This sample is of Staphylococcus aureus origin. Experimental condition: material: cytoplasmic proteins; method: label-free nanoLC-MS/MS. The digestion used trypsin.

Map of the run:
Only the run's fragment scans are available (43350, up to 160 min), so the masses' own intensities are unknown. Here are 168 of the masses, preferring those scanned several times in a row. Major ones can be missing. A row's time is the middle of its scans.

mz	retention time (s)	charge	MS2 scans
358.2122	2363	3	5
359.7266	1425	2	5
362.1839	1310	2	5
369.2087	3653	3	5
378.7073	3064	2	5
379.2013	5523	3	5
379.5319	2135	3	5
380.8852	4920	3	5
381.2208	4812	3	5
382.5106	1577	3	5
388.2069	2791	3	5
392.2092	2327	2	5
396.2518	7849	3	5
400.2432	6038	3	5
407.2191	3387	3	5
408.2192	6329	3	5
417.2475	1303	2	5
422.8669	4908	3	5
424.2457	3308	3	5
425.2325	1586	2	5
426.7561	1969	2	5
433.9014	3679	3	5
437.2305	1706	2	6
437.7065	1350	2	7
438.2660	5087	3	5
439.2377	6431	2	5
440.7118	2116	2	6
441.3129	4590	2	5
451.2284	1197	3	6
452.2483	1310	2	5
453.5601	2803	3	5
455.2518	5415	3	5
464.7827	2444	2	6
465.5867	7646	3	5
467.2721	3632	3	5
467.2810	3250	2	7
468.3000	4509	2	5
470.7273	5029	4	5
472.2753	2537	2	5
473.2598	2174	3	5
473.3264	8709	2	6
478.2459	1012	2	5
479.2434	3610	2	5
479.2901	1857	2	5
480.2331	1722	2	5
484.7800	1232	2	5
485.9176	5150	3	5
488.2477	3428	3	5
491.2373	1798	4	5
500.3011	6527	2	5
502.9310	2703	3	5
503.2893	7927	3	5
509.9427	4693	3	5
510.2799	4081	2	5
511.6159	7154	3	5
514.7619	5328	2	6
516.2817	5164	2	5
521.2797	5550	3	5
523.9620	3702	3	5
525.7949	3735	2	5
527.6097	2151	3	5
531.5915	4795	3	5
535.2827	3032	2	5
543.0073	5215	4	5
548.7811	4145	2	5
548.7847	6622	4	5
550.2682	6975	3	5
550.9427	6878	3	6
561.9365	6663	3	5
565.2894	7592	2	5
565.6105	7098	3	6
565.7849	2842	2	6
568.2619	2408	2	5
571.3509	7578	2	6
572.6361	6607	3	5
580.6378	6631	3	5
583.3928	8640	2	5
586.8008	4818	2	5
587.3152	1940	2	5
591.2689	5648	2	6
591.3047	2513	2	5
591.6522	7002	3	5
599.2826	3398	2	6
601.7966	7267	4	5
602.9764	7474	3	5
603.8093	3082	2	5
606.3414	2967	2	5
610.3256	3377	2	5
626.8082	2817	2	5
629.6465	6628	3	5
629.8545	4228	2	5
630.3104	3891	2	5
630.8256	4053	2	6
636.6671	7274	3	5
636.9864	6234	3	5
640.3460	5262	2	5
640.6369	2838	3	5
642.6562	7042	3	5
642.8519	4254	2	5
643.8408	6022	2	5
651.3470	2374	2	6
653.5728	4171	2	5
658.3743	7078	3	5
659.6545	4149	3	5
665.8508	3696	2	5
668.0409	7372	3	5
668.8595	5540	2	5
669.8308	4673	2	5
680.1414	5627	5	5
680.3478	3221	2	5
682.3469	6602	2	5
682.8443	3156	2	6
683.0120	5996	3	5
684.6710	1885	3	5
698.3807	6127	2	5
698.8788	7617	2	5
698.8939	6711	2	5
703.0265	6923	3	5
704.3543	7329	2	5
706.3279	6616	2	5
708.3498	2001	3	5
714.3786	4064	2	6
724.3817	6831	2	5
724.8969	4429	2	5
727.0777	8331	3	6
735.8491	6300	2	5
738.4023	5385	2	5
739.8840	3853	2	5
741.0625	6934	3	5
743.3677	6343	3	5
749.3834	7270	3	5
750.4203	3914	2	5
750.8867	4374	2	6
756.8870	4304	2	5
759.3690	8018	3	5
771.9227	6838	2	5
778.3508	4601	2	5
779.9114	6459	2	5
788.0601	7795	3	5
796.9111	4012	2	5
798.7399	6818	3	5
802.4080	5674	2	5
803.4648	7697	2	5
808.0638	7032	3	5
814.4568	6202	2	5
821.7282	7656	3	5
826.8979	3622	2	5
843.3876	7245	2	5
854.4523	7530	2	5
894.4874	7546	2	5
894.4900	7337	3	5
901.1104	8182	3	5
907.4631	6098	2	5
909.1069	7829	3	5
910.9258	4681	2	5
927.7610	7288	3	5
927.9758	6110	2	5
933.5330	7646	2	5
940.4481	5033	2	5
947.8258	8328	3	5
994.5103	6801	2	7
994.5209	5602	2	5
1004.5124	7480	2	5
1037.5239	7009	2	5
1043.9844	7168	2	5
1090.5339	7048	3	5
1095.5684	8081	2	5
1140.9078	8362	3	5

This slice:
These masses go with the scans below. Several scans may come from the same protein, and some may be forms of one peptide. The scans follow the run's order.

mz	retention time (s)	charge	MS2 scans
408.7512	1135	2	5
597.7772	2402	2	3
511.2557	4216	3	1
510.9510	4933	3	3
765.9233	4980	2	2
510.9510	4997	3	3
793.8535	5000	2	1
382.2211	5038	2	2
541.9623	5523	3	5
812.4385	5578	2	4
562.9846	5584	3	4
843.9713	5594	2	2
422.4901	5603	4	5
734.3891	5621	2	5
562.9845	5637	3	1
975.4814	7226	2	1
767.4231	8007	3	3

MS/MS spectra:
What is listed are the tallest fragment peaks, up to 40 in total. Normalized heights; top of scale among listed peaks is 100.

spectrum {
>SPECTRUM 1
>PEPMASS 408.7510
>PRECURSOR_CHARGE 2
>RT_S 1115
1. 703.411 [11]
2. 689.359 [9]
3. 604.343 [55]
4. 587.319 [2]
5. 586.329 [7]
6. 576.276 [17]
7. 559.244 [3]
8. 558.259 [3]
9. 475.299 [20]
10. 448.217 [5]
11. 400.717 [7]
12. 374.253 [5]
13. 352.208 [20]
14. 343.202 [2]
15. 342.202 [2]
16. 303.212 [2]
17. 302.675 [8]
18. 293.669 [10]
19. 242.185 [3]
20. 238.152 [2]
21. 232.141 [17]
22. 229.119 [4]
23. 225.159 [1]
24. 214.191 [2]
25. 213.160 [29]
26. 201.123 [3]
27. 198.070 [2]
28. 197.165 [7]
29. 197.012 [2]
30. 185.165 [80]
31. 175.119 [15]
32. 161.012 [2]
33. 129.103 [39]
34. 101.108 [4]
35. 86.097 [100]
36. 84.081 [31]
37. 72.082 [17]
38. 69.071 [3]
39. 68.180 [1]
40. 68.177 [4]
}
Ions assigned: 175.119 [y1 +R], 303.212 [y2 +K], 374.253 [y3 +A], 475.299 [y4 +T], 238.152 [y4 2+], 604.343 [y5 +E], 302.675 [y5 2+], 703.411 [y6 +V], 352.208 [y6 2+], 213.160 [b2 +IV], 342.202 [b3 +E], 586.329 [y5-H2O], 587.319 [y5-NH3], 293.669 [y5-H2O 2+], 343.202 [y6-H2O 2+], 185.165 [a2], 201.123 [internal-VE-CO], 229.119 [internal-VE], 72.082 [imm. V], 84.081 [imm. K-NH3], 86.097 [imm. L/I], 101.108 [imm. K]
Likeliest peptide: IVETAKR
How sure: confident, 99%
From: Small ribosomal subunit protein uS10 (rpsJ, Q931G5)

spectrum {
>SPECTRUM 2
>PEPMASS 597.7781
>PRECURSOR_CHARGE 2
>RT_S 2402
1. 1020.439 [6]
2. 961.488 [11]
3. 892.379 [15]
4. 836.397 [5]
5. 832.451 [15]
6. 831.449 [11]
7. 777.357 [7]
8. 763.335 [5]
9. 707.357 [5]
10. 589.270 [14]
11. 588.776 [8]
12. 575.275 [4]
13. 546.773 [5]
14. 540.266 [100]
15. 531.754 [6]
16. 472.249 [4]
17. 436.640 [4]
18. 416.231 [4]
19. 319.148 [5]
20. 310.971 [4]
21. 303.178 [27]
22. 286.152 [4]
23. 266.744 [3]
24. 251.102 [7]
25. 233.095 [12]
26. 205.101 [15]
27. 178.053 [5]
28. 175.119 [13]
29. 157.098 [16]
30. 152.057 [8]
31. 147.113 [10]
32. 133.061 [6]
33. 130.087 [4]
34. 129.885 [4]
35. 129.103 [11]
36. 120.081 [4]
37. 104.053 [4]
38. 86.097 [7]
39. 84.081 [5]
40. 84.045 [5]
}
Ions assigned: 175.119 [y1 +R], 303.178 [y2 +Q], 707.357 [y5 +QFE], 836.397 [y6 +E], 540.266 [y8 2+ +SR], 763.335 [b6], 892.379 [b7 +E], 1020.439 [b8 +Q], 286.152 [y2-NH3], 531.754 [y8-NH3 2+], 588.776 [prec-H2O 2+], 589.270 [prec-NH3 2+], 84.045 [imm. E-H2O], 120.081 [imm. F]
Likeliest peptide: DSREQFEQR
How sure: confident, 99%
From: Small ribosomal subunit protein uS10 (rpsJ, Q931G5)

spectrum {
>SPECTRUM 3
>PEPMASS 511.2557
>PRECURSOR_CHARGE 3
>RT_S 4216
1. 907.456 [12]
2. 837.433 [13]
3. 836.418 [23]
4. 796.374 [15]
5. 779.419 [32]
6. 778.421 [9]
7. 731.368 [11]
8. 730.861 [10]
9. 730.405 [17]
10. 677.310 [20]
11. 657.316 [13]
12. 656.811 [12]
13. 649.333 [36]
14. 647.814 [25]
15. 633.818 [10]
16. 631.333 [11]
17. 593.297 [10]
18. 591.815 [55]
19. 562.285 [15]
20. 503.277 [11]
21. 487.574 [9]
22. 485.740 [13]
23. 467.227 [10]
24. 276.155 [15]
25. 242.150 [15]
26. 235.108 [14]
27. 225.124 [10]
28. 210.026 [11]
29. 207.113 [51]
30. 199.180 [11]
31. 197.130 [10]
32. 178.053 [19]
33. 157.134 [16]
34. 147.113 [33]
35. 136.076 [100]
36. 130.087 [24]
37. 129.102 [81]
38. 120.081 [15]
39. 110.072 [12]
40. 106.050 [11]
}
Ions assigned: 147.113 [y1 +K], 276.155 [y2 +E], 562.285 [y5 +QSA], 677.310 [y6 +D], 591.815 [y10 2+], 649.333 [y11 2+ +D], 730.861 [y12 2+ +Y], 487.574 [y12 3+], 235.108 [b2 +AY], 485.740 [b8 2+], 129.102 [y1-H2O], 130.087 [y1-NH3], 837.433 [b7-H2O], 207.113 [a2], 110.072 [imm. H], 136.076 [imm. Y], 731.368 [y12 2+ M+1]
Likeliest peptide: AYDHRVIDQSAEK
How sure: confident, 99%
From: Small ribosomal subunit protein uS10 (rpsJ, Q931G5)

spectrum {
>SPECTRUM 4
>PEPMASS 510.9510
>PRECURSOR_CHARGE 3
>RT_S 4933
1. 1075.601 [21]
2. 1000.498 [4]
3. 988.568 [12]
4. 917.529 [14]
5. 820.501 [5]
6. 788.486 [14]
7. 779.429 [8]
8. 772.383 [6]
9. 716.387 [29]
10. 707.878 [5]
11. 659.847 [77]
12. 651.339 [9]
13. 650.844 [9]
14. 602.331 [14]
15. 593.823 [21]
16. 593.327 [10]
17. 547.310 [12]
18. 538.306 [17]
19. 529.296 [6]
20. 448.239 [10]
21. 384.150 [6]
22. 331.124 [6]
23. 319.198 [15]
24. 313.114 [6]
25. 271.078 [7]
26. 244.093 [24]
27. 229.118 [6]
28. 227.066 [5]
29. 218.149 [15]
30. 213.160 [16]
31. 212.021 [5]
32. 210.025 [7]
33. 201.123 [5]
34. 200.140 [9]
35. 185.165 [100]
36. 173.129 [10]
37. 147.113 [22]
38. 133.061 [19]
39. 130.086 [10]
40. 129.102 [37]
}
Ions assigned: 147.113 [y1 +K], 218.149 [y2 +A], 319.198 [y3 +T], 448.239 [y4 +E], 547.310 [y5 +V], 788.486 [y7 +KI], 917.529 [y8 +E], 988.568 [y9 +A], 1075.601 [y10 +S], 538.306 [y10 2+], 602.331 [y11 2+ +Q], 659.847 [y12 2+ +D], 716.387 [y13 2+ +I], 213.160 [b2 +VI], 129.102 [y1-H2O], 130.086 [y1-NH3], 200.140 [y2-H2O], 201.123 [y2-NH3], 529.296 [y5-H2O], 593.327 [y11-H2O 2+], 593.823 [y11-NH3 2+], 650.844 [y12-H2O 2+], 651.339 [y12-NH3 2+], 707.878 [y13-NH3 2+], 185.165 [a2], 229.118 [internal-ID], 244.093 [internal-DQ], 313.114 [internal-DQS-H2O], 331.124 [internal-DQS]
Likeliest peptide: VIDQSAEKIVETAK
How sure: confident, 99%
From: Small ribosomal subunit protein uS10 (rpsJ, Q931G5)

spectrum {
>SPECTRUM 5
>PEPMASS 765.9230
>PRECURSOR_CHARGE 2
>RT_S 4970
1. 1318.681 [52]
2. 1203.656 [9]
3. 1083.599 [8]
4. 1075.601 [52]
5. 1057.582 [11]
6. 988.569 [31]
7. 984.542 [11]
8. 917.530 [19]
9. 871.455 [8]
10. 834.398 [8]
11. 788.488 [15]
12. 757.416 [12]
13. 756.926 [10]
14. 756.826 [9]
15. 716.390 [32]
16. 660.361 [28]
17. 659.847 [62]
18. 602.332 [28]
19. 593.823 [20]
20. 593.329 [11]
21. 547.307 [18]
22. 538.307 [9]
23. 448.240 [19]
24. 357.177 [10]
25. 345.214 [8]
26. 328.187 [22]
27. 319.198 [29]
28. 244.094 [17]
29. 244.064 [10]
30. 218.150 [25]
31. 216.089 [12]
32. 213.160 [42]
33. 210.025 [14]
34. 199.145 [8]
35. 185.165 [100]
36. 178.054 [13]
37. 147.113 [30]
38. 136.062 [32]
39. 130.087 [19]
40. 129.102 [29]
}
Same neutral mass as scan 4, in a different charge state. The peaks in common include that scan's y7, y8, y9, y10, y10 2+, y11 2+, y12 2+ and y13 2+.
Ions assigned: 147.113 [y1 +K], 218.150 [y2 +A], 319.198 [y3 +T], 448.240 [y4 +E], 547.307 [y5 +V], 788.488 [y7 +KI], 917.530 [y8 +E], 988.569 [y9 +A], 1075.601 [y10 +S], 538.307 [y10 2+], 1203.656 [y11 +Q], 602.332 [y11 2+], 1318.681 [y12 +D], 659.847 [y12 2+], 716.390 [y13 2+ +I], 213.160 [b2 +VI], 328.187 [b3 +D], 871.455 [b8], 984.542 [b9 +I], 1083.599 [b10 +V], 129.102 [y1-H2O], 130.087 [y1-NH3], 1057.582 [y10-H2O], 593.329 [y11-H2O 2+], 593.823 [y11-NH3 2+], 185.165 [a2], 757.416 [prec-NH3 2+], 244.094 [internal-DQ], 357.177 [internal-IDQ]
Likeliest peptide: VIDQSAEKIVETAK
How sure: confident, 99%
From: Small ribosomal subunit protein uS10 (rpsJ, Q931G5)

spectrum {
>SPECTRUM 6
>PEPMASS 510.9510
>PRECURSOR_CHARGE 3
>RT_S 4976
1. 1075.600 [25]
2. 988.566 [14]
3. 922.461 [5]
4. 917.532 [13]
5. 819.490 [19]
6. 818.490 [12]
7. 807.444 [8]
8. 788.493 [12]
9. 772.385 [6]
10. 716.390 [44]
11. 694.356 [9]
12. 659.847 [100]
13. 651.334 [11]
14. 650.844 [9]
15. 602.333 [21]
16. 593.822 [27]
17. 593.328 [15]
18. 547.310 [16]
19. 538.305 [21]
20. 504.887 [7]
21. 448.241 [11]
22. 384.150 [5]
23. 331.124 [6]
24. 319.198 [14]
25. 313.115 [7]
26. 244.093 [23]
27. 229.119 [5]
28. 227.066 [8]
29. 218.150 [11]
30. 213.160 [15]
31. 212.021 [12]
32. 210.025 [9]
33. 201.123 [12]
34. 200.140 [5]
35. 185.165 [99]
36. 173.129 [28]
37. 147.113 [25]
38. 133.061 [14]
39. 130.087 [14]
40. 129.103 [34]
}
The same precursor as scan 4. Shared peaks include that scan's y7, y8, y9, y10, y10 2+, y11 2+, y12 2+ and y13 2+.
Ions assigned: 147.113 [y1 +K], 218.150 [y2 +A], 319.198 [y3 +T], 448.241 [y4 +E], 547.310 [y5 +V], 788.493 [y7 +KI], 917.532 [y8 +E], 988.566 [y9 +A], 1075.600 [y10 +S], 538.305 [y10 2+], 602.333 [y11 2+ +Q], 659.847 [y12 2+ +D], 716.390 [y13 2+ +I], 213.160 [b2 +VI], 129.103 [y1-H2O], 130.087 [y1-NH3], 200.140 [y2-H2O], 201.123 [y2-NH3], 593.328 [y11-H2O 2+], 593.822 [y11-NH3 2+], 650.844 [y12-H2O 2+], 651.334 [y12-NH3 2+], 185.165 [a2], 229.119 [internal-ID], 244.093 [internal-DQ], 313.115 [internal-DQS-H2O], 331.124 [internal-DQS]
Likeliest peptide: VIDQSAEKIVETAK
How sure: confident, 99%
From: Small ribosomal subunit protein uS10 (rpsJ, Q931G5)

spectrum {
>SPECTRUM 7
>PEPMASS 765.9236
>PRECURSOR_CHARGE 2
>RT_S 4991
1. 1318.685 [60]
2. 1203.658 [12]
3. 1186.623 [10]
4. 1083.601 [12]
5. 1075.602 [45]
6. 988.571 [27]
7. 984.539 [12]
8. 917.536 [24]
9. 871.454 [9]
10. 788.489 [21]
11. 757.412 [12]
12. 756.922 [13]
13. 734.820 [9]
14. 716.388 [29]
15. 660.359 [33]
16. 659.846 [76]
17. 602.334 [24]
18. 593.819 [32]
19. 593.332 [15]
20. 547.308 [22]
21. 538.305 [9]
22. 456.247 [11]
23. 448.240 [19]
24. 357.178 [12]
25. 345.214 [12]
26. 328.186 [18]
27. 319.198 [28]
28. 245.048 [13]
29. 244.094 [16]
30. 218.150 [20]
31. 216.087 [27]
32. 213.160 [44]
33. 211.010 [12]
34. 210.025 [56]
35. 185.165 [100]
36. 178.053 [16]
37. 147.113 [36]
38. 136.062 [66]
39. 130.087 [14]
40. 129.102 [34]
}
The same precursor as scan 5 and at about the same time. The peaks in common include that scan's y9, y10, y10 2+, y11, y11 2+, y12, y12 2+ and y13 2+.
Ions assigned: 147.113 [y1 +K], 218.150 [y2 +A], 319.198 [y3 +T], 448.240 [y4 +E], 547.308 [y5 +V], 788.489 [y7 +KI], 917.536 [y8 +E], 988.571 [y9 +A], 1075.602 [y10 +S], 538.305 [y10 2+], 1203.658 [y11 +Q], 602.334 [y11 2+], 1318.685 [y12 +D], 659.846 [y12 2+], 716.388 [y13 2+ +I], 213.160 [b2 +VI], 328.186 [b3 +D], 456.247 [b4 +Q], 871.454 [b8], 984.539 [b9 +I], 1083.601 [b10 +V], 129.102 [y1-H2O], 130.087 [y1-NH3], 1186.623 [y11-NH3], 593.332 [y11-H2O 2+], 593.819 [y11-NH3 2+], 185.165 [a2], 756.922 [prec-H2O 2+], 757.412 [prec-NH3 2+], 244.094 [internal-DQ], 357.178 [internal-IDQ]
Likeliest peptide: VIDQSAEKIVETAK
How sure: confident, 99%
From: Small ribosomal subunit protein uS10 (rpsJ, Q931G5)

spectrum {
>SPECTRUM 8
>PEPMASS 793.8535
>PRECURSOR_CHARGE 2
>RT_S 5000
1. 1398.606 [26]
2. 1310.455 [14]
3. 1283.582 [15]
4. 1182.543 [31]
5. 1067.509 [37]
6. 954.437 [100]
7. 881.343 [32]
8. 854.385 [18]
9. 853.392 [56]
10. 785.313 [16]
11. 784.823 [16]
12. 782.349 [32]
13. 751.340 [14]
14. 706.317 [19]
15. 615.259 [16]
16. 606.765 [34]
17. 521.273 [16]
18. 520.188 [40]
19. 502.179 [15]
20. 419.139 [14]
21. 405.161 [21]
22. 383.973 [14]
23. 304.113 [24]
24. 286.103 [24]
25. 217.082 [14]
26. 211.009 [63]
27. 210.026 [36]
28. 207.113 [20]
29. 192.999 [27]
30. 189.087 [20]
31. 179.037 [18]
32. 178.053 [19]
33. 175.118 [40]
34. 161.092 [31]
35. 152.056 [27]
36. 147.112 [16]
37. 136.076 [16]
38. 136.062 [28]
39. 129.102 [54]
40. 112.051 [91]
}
Ions assigned: 147.112 [y1 +K], 521.273 [y4 +WTS], 782.349 [y6 +C[Carbamidomethyl]T], 853.392 [y7 +A], 954.437 [y8 +T], 1067.509 [y9 +I], 1182.543 [y10 +D], 1283.582 [y11 +T], 1398.606 [y12 +D], 189.087 [b2 +TS], 304.113 [b3 +D], 405.161 [b4 +T], 520.188 [b5 +D], 129.102 [y1-H2O], 286.103 [b3-H2O], 502.179 [b5-H2O], 615.259 [b6-H2O], 161.092 [a2], 217.082 [internal-DT], 419.139 [internal-SDTD]
Likeliest peptide: TSDTDITAC[Carbamidomethyl]TWTSK
How sure: confident, 99%
From: Coproporphyrinogen III oxidase (GQX37_13950, A0A7U4CGT4)

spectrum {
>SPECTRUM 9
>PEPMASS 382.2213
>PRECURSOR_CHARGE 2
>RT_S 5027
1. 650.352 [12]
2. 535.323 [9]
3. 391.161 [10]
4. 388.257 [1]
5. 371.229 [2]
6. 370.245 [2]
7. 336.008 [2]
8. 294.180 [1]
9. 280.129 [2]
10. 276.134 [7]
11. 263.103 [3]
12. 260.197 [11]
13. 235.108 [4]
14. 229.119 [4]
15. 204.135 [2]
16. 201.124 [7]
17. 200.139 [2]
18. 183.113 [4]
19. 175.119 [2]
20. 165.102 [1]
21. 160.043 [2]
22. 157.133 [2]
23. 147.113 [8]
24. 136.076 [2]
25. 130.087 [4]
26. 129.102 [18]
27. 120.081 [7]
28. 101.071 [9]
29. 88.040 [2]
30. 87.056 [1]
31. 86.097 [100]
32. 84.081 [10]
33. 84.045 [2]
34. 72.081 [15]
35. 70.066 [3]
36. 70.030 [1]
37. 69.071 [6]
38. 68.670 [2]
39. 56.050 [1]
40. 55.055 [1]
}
Ions assigned: 147.113 [y1 +K], 260.197 [y2 +L], 276.134 [b3 +AGF], 391.161 [b4 +D], 129.102 [y1-H2O], 130.087 [y1-NH3], 101.071 [a2], 201.124 [internal-DL-CO], 229.119 [internal-DL], 235.108 [internal-FD-CO], 263.103 [internal-FD], 84.081 [imm. K-NH3], 86.097 [imm. L/I], 88.040 [imm. D], 120.081 [imm. F]
Likeliest peptide: AGFDLLK
How sure: fairly confident, 95%
From: Coproporphyrinogen III oxidase (GQX37_13950, A0A7U4CGT4)

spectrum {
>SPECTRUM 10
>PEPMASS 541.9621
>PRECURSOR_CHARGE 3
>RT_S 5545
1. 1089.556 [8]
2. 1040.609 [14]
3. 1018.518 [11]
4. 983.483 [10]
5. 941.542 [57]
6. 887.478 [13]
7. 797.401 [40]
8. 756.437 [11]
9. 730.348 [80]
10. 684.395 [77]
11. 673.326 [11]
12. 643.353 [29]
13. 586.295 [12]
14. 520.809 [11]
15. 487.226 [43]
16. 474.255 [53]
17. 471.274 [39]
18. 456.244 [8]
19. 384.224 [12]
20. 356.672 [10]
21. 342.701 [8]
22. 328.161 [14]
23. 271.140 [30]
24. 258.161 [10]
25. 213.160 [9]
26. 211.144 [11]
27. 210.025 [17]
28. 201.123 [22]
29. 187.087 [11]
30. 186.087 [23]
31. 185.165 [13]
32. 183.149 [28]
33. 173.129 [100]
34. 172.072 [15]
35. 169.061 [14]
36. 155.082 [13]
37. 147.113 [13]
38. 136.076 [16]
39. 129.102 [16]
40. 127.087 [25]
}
Ions assigned: 147.113 [y1 +K], 474.255 [y4 +PTE], 684.395 [y6 +PL], 342.701 [y6 2+], 487.226 [b5], 586.295 [b6 +V], 673.326 [b7 +S], 730.348 [b8 +G], 129.102 [y1-H2O], 456.244 [y4-H2O], 328.161 [b7-H2O 2+], 356.672 [b8-H2O 2+]
Likeliest peptide: RSGADVSGPIPLPTEK
How sure: fairly confident, 90%
From: Small ribosomal subunit protein uS10 (rpsJ, Q931G5)

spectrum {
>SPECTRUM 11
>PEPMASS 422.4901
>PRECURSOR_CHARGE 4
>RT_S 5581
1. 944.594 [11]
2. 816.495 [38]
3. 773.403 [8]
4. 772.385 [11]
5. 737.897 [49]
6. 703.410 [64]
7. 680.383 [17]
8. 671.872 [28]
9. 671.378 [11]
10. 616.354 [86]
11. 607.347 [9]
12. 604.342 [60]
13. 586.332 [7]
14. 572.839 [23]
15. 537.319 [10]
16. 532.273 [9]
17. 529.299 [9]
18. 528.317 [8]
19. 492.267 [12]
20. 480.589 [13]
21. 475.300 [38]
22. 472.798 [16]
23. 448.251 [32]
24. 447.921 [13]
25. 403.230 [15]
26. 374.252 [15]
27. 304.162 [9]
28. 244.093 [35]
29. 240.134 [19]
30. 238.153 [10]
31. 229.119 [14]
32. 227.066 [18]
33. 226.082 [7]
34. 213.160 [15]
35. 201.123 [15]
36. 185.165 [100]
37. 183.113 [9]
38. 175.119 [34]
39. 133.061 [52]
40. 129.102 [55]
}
Compared with scan 7, the neutral mass is about 156.10 Da heavier. The peaks in common include scan 7's b2. Shifted by that mass: that scan's y2 to 374.252 (y3 here), y3 to 475.300 (y4 here), y4 to 604.342 (y5 here), y5 to 703.410 (y6 here), y7 to 944.594 (y8 here).
Ions assigned: 175.119 [y1 +R], 374.252 [y3 +AK], 475.300 [y4 +T], 238.153 [y4 2+], 604.342 [y5 +E], 703.410 [y6 +V], 816.495 [y7 +I], 944.594 [y8 +K], 472.798 [y8 2+], 537.319 [y9 2+ +E], 572.839 [y10 2+ +A], 616.354 [y11 2+ +S], 680.383 [y12 2+ +Q], 737.897 [y13 2+ +D], 492.267 [y13 3+], 213.160 [b2 +VI], 586.332 [y5-H2O], 528.317 [y9-H2O 2+], 607.347 [y11-H2O 2+], 671.378 [y12-H2O 2+], 671.872 [y12-NH3 2+], 185.165 [a2], 201.123 [internal-ID-CO], 229.119 [internal-ID], 244.093 [internal-DQ]
Likeliest peptide: VIDQSAEKIVETAKR
How sure: confident, 99%
From: Small ribosomal subunit protein uS10 (rpsJ, Q931G5)

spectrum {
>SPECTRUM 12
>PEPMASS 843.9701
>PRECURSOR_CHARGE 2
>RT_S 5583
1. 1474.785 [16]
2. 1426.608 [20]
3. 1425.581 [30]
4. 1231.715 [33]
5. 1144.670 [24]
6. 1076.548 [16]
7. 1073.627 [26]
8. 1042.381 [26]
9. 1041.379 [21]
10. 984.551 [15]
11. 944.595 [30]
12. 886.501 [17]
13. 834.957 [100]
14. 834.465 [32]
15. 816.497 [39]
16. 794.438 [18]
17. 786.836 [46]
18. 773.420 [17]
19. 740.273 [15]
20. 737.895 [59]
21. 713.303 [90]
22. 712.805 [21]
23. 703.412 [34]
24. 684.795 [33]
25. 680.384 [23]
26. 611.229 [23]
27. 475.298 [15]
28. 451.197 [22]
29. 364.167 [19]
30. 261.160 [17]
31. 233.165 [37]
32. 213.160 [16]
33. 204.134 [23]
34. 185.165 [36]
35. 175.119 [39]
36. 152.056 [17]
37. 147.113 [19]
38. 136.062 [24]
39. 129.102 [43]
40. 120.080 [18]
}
Same neutral mass as scan 11, in a different charge state and at about the same time. Shared peaks include that scan's b2, y1, y4, y6, y7, y8, y12 2+ and y13 2+.
Ions assigned: 175.119 [y1 +R], 475.298 [y4 +TAK], 703.412 [y6 +VE], 816.497 [y7 +I], 944.595 [y8 +K], 1073.627 [y9 +E], 1144.670 [y10 +A], 1231.715 [y11 +S], 680.384 [y12 2+ +Q], 1474.785 [y13 +D], 737.895 [y13 2+], 794.438 [y14 2+ +I], 213.160 [b2 +VI], 185.165 [a2]
Likeliest peptide: VIDQSAEKIVETAKR
How sure: confident, 99%
From: Small ribosomal subunit protein uS10 (rpsJ, Q931G5)
Probably co-isolated: IFGPTKDWEC[Carbamidomethyl]SC[Carbamidomethyl]GK [z=2] - 147.113 [y1], 204.134 [y2], 261.160 [b2], 364.167 [y3], 451.197 [y4], 611.229 [y5], 740.273 [y6], 1041.379 [y8]

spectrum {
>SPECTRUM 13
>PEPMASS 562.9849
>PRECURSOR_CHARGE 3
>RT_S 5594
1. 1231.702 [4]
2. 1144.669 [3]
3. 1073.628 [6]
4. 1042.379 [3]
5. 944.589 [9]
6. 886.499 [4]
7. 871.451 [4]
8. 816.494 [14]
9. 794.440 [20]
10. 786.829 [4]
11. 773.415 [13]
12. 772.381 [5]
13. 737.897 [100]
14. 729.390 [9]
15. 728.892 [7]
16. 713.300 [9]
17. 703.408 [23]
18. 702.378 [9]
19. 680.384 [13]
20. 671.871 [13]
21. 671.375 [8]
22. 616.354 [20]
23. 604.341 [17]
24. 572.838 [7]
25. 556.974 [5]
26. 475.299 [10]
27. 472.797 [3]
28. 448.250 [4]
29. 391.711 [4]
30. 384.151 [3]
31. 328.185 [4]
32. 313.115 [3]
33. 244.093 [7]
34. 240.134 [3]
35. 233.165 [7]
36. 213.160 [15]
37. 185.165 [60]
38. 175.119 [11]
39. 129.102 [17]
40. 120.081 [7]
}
Same neutral mass as scan 11, in a different charge state and at about the same time. The peaks in common include scan 11's y6, y7, y8, y8 2+, y10 2+, y11 2+, y12 2+ and y13 2+.
Ions assigned: 175.119 [y1 +R], 475.299 [y4 +TAK], 604.341 [y5 +E], 703.408 [y6 +V], 816.494 [y7 +I], 944.589 [y8 +K], 472.797 [y8 2+], 1073.628 [y9 +E], 1144.669 [y10 +A], 572.838 [y10 2+], 1231.702 [y11 +S], 616.354 [y11 2+], 680.384 [y12 2+ +Q], 737.897 [y13 2+ +D], 794.440 [y14 2+ +I], 213.160 [b2 +VI], 328.185 [b3 +D], 871.451 [b8], 671.375 [y12-H2O 2+], 671.871 [y12-NH3 2+], 728.892 [y13-H2O 2+], 729.390 [y13-NH3 2+], 185.165 [a2], 244.093 [internal-DQ]
Likeliest peptide: VIDQSAEKIVETAKR
How sure: confident, 99%
From: Small ribosomal subunit protein uS10 (rpsJ, Q931G5)

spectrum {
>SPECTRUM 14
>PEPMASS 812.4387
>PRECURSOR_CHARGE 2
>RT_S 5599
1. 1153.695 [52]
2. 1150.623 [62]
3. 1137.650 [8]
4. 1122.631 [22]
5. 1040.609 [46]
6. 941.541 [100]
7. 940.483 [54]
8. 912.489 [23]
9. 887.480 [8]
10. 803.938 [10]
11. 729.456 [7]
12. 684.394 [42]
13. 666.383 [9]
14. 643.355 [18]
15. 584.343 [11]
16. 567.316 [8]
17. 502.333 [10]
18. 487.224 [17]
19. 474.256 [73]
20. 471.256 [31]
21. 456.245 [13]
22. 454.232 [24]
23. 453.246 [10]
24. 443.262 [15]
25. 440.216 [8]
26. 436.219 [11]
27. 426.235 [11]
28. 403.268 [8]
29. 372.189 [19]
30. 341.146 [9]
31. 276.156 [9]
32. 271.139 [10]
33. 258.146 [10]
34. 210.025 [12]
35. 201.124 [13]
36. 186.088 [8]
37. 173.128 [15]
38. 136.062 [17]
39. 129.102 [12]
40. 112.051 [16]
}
Same neutral mass as scan 10, at another charge. Shared peaks include scan 10's b5, y4 and y6.
Ions assigned: 276.156 [y2 +EK], 474.256 [y4 +PT], 684.394 [y6 +PL], 1137.650 [y11], 487.224 [b5], 940.483 [b10], 1150.623 [b12 +PL], 129.102 [y1-H2O], 258.146 [y2-H2O], 456.245 [y4-H2O], 666.383 [y6-H2O], 912.489 [a10], 1122.631 [a12]
Likeliest peptide: RSGADVSGPIPLPTEK
How sure: fairly confident, 90%
From: Small ribosomal subunit protein uS10 (rpsJ, Q931G5)
Probably co-isolated: SLGNVIVPDQVVKQK [z=2] - 201.124 [b2], 372.189 [b4], 403.268 [y3], 471.256 [b5], 502.333 [y4], 584.343 [b6], 941.541 [y8], 1040.609 [y9], 1153.695 [y10]

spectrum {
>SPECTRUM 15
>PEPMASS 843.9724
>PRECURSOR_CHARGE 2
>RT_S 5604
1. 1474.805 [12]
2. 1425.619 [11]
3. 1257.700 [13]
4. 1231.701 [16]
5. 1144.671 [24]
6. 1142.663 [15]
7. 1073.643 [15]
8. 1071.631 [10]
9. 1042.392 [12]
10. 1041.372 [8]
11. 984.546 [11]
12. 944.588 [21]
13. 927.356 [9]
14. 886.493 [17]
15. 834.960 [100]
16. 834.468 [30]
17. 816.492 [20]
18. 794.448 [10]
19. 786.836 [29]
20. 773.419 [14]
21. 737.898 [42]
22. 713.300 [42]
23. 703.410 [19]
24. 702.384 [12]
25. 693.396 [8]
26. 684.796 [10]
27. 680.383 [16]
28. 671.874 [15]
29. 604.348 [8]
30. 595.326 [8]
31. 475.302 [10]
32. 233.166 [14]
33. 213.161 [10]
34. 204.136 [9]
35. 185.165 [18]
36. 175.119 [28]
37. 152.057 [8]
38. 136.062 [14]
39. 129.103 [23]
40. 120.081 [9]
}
Same neutral mass as scan 11, at another charge and at about the same time. Recurring here: scan 11's y1, y4, y5, y6, y7, y8, y12 2+ and y13 2+.
Ions assigned: 175.119 [y1 +R], 475.302 [y4 +TAK], 604.348 [y5 +E], 703.410 [y6 +V], 816.492 [y7 +I], 944.588 [y8 +K], 1073.643 [y9 +E], 1144.671 [y10 +A], 1231.701 [y11 +S], 680.383 [y12 2+ +Q], 1474.805 [y13 +D], 737.898 [y13 2+], 794.448 [y14 2+ +I], 213.161 [b2 +VI], 984.546 [b9], 671.874 [y12-NH3 2+], 185.165 [a2], 834.960 [prec-H2O 2+]
Likeliest peptide: VIDQSAEKIVETAKR
How sure: confident, 99%
From: Small ribosomal subunit protein uS10 (rpsJ, Q931G5)

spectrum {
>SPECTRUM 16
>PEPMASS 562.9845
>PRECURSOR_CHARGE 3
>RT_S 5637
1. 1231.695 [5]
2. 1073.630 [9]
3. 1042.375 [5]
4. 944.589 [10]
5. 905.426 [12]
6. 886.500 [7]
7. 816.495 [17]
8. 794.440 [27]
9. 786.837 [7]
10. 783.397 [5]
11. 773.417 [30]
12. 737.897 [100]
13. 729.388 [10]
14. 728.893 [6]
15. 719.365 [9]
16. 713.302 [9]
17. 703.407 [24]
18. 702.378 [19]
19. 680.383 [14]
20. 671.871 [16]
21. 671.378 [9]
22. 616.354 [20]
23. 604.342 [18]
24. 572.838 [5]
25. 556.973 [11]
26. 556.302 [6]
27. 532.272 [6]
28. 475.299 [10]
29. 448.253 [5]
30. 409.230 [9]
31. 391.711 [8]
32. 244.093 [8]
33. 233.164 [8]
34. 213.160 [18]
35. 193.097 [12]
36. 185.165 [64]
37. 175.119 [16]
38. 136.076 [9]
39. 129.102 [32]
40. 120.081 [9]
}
The same neutral mass as scan 11, in a different charge state. Recurring here: that scan's y5, y6, y7, y8, y10 2+, y11 2+, y12 2+ and y13 2+.
Ions assigned: 175.119 [y1 +R], 475.299 [y4 +TAK], 604.342 [y5 +E], 703.407 [y6 +V], 816.495 [y7 +I], 944.589 [y8 +K], 1073.630 [y9 +E], 572.838 [y10 2+ +A], 1231.695 [y11 +S], 616.354 [y11 2+], 680.383 [y12 2+ +Q], 737.897 [y13 2+ +D], 794.440 [y14 2+ +I], 213.160 [b2 +VI], 671.378 [y12-H2O 2+], 671.871 [y12-NH3 2+], 728.893 [y13-H2O 2+], 729.388 [y13-NH3 2+], 185.165 [a2], 244.093 [internal-DQ]
Likeliest peptide: VIDQSAEKIVETAKR
How sure: confident, 99%
From: Small ribosomal subunit protein uS10 (rpsJ, Q931G5)

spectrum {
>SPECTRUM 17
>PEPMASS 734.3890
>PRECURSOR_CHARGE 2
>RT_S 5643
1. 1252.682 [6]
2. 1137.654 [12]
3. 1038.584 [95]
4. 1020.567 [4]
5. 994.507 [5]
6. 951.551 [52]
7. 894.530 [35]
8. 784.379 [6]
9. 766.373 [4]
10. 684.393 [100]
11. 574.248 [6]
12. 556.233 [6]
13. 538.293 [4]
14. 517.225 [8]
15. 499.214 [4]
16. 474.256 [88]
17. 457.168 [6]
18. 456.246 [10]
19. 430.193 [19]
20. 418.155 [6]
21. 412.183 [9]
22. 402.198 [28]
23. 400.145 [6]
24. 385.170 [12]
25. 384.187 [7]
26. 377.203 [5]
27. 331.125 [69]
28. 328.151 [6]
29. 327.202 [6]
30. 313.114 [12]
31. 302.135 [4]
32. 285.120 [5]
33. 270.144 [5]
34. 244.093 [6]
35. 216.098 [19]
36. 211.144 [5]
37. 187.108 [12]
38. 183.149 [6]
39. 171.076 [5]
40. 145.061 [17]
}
Against scan 14, this peptide measures about 156.10 Da lighter. The peaks in common include scan 14's y4, y6 and y11. Shifted by that mass: scan 14's b5 to 331.125 (b4 here), b10 to 784.379 (b9 here).
Ions assigned: 377.203 [y3 +TEK], 474.256 [y4 +P], 684.393 [y6 +PL], 894.530 [y8 +PI], 951.551 [y9 +G], 1038.584 [y10 +S], 1137.654 [y11 +V], 1252.682 [y12 +D], 145.061 [b2 +SG], 216.098 [b3 +A], 331.125 [b4 +D], 430.193 [b5 +V], 517.225 [b6 +S], 574.248 [b7 +G], 784.379 [b9 +PI], 456.246 [y4-H2O], 1020.567 [y10-H2O], 313.114 [b4-H2O], 412.183 [b5-H2O], 499.214 [b6-H2O], 556.233 [b7-H2O], 766.373 [b9-H2O], 402.198 [a5], 183.149 [internal-PI-CO], 187.108 [internal-VS], 211.144 [internal-PI], 244.093 [internal-GAD], 302.135 [internal-DVS], 328.151 [internal-PTE]
Likeliest peptide: SGADVSGPIPLPTEK
How sure: confident, 99%
From: Small ribosomal subunit protein uS10 (rpsJ, Q931G5)

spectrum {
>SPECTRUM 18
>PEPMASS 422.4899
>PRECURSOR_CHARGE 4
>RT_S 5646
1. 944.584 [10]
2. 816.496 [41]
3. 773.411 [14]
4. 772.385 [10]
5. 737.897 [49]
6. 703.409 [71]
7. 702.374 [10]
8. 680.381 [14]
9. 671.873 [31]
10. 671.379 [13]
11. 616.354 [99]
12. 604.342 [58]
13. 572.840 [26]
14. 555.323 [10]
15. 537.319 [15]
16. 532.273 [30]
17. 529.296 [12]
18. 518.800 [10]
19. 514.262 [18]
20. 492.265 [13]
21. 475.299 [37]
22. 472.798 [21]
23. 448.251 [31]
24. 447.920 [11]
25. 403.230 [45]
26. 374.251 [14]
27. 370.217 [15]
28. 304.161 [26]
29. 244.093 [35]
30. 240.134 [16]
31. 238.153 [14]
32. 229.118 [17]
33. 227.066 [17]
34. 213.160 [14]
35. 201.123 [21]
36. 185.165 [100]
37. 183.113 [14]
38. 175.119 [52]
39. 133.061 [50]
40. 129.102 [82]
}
Same neutral mass as scan 15, in a different charge state. The peaks in common include scan 15's y1, y4, y5, y6, y7, y8, y12 2+ and y13 2+.
Ions assigned: 175.119 [y1 +R], 374.251 [y3 +AK], 475.299 [y4 +T], 238.153 [y4 2+], 604.342 [y5 +E], 703.409 [y6 +V], 816.496 [y7 +I], 944.584 [y8 +K], 472.798 [y8 2+], 537.319 [y9 2+ +E], 572.840 [y10 2+ +A], 616.354 [y11 2+ +S], 680.381 [y12 2+ +Q], 737.897 [y13 2+ +D], 492.265 [y13 3+], 213.160 [b2 +VI], 671.379 [y12-H2O 2+], 671.873 [y12-NH3 2+], 185.165 [a2], 201.123 [internal-ID-CO], 229.118 [internal-ID], 244.093 [internal-DQ]
Likeliest peptide: VIDQSAEKIVETAKR
How sure: confident, 99%
From: Small ribosomal subunit protein uS10 (rpsJ, Q931G5)

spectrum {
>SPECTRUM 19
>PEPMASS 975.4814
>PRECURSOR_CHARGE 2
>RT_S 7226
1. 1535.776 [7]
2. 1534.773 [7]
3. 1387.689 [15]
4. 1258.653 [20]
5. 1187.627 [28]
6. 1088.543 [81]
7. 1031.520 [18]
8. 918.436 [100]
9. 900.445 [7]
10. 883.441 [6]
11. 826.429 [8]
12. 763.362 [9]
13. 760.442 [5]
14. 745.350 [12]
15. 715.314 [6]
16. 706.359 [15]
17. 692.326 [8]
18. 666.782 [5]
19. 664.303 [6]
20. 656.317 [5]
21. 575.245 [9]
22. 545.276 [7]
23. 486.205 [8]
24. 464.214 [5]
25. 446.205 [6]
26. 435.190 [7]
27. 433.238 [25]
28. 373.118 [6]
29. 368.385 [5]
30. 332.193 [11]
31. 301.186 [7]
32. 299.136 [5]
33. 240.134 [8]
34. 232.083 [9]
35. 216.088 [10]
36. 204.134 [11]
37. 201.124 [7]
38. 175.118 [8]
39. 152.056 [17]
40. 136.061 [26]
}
Ions assigned: 204.134 [y2 +GK], 332.193 [y3 +Q], 433.238 [y4 +T], 706.359 [y6 +C[Carbamidomethyl]I], 918.436 [y8 +PD], 1031.520 [y9 +L], 1088.543 [y10 +G], 1258.653 [y12 +AV], 1387.689 [y13 +E], 1534.773 [y14 +F], 201.124 [b2 +VT], 692.326 [b7], 763.362 [b8 +A], 240.134 [b3-H2O], 545.276 [b6-H2O], 745.350 [b8-H2O], 373.118 [internal-PDC[Carbamidomethyl]], 435.190 [internal-ASFE], 486.205 [internal-LPDC[Carbamidomethyl]], 715.314 [internal-PDC[Carbamidomethyl]ITQ], 1535.776 [y14 M+1]
Likeliest peptide: VTGASFEAVGLPDC[Carbamidomethyl]ITQGK
How sure: confident, 99%
From: Coproporphyrinogen III oxidase (GQX37_13950, A0A7U4CGT4)

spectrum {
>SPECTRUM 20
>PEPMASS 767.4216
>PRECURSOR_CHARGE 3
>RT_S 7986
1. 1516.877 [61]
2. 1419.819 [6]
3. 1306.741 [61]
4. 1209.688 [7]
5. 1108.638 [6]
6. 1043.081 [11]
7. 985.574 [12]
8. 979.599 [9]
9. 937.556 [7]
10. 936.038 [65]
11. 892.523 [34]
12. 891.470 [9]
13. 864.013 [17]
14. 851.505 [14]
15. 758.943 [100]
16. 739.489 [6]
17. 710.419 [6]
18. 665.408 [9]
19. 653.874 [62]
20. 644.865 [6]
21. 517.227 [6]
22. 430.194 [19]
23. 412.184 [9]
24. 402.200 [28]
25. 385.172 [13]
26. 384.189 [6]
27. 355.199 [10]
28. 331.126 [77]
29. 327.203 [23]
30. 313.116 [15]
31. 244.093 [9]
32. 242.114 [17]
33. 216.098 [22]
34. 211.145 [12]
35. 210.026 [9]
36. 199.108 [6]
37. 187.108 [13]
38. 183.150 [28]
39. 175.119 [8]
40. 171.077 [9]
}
Relative to scan 17, the neutral mass is about 832.48 Da heavier. The peaks in common include scan 17's b3, b4, b5 and b6. Shifted by that mass: scan 17's y3 to 1209.688 (y10 here), y4 to 1306.741 (y11 here), y6 to 1516.877 (y13 here).
Ions assigned: 175.119 [y1 +R], 851.505 [y7], 979.599 [y8 +K], 1108.638 [y9 +E], 1209.688 [y10 +T], 1306.741 [y11 +P], 653.874 [y11 2+], 1419.819 [y12 +L], 710.419 [y12 2+], 1516.877 [y13 +P], 758.943 [y13 2+], 864.013 [y15 2+ +PI], 892.523 [y16 2+ +G], 936.038 [y17 2+ +S], 985.574 [y18 2+ +V], 1043.081 [y19 2+ +D], 216.098 [b3 +SGA], 331.126 [b4 +D], 430.194 [b5 +V], 517.227 [b6 +S], 644.865 [y11-H2O 2+], 313.116 [b4-H2O], 412.184 [b5-H2O], 402.200 [a5], 183.150 [internal-PI-CO], 187.108 [internal-VS], 199.108 [internal-PT], 211.145 [internal-PI], 242.114 [internal-SGP], 244.093 [internal-GAD], 355.199 [internal-SGPI]
Likeliest peptide: SGADVSGPIPLPTEKSVYTIIR
How sure: confident, 99%
From: Small ribosomal subunit protein uS10 (rpsJ, Q931G5)

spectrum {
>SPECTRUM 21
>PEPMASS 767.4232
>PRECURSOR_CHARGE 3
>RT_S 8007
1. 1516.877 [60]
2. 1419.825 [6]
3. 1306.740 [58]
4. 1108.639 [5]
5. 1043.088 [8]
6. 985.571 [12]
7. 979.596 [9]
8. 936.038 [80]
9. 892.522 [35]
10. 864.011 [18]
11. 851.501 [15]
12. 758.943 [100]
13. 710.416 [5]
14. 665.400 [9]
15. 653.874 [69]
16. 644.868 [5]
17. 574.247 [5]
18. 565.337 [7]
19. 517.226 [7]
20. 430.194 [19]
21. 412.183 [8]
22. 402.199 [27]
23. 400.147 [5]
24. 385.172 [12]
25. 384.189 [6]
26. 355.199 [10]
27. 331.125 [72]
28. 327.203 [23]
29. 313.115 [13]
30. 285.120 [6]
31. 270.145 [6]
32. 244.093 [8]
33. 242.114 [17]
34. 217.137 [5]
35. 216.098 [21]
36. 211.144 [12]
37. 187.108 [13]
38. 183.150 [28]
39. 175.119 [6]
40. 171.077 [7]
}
Same precursor as scan 20 and at about the same time. Shared peaks include that scan's y12 2+, y13, y13 2+, y15 2+, y16 2+, y17 2+, y18 2+ and y19 2+.
Ions assigned: 175.119 [y1 +R], 665.400 [y5], 851.501 [y7 +SV], 979.596 [y8 +K], 1108.639 [y9 +E], 1306.740 [y11 +PT], 653.874 [y11 2+], 1419.825 [y12 +L], 710.416 [y12 2+], 1516.877 [y13 +P], 758.943 [y13 2+], 864.011 [y15 2+ +PI], 892.522 [y16 2+ +G], 936.038 [y17 2+ +S], 985.571 [y18 2+ +V], 1043.088 [y19 2+ +D], 216.098 [b3 +SGA], 331.125 [b4 +D], 430.194 [b5 +V], 517.226 [b6 +S], 574.247 [b7 +G], 644.868 [y11-H2O 2+], 313.115 [b4-H2O], 412.183 [b5-H2O], 402.199 [a5], 183.150 [internal-PI-CO], 187.108 [internal-VS], 211.144 [internal-PI], 242.114 [internal-SGP], 244.093 [internal-GAD], 355.199 [internal-SGPI]
Likeliest peptide: SGADVSGPIPLPTEKSVYTIIR
How sure: confident, 99%
From: Small ribosomal subunit protein uS10 (rpsJ, Q931G5)

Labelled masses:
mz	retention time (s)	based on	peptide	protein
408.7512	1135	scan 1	IVETAKR	rpsJ
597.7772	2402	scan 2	DSREQFEQR	rpsJ
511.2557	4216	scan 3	AYDHRVIDQSAEK	rpsJ
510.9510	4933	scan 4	VIDQSAEKIVETAK	rpsJ
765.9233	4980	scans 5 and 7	VIDQSAEKIVETAK	rpsJ
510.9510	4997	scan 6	VIDQSAEKIVETAK	rpsJ
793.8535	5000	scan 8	TSDTDITAC[Carbamidomethyl]TWTSK	Coproporphyrinogen III oxidase (A0A7U4CGT4)
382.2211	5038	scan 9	AGFDLLK	Coproporphyrinogen III oxidase (A0A7U4CGT4)
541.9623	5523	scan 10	RSGADVSGPIPLPTEK	rpsJ
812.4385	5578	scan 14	RSGADVSGPIPLPTEK	rpsJ
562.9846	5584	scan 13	VIDQSAEKIVETAKR	rpsJ
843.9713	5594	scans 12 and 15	VIDQSAEKIVETAKR	rpsJ
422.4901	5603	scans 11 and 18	VIDQSAEKIVETAKR	rpsJ
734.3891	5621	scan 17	SGADVSGPIPLPTEK	rpsJ
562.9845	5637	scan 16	VIDQSAEKIVETAKR	rpsJ
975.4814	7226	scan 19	VTGASFEAVGLPDC[Carbamidomethyl]ITQGK	Coproporphyrinogen III oxidase (A0A7U4CGT4)
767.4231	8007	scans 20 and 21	SGADVSGPIPLPTEKSVYTIIR	rpsJ

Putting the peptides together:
- Scans 1, 2, 3, 4, 5, 6, 7, 10, 11, 12, 13, 14, 15, 16, 17, 18, 20 and 21: 8 peptides of Small ribosomal subunit protein uS10 (rpsJ, Q931G5). These scans cover residues 12-53 and 60-68 of its 102 residues.
- Scans 8, 9 and 19: 3 peptides of Coproporphyrinogen III oxidase (GQX37_13950, A0A7U4CGT4). These scans cover residues 128-134, 335-348 and 438-456 of its 466 residues.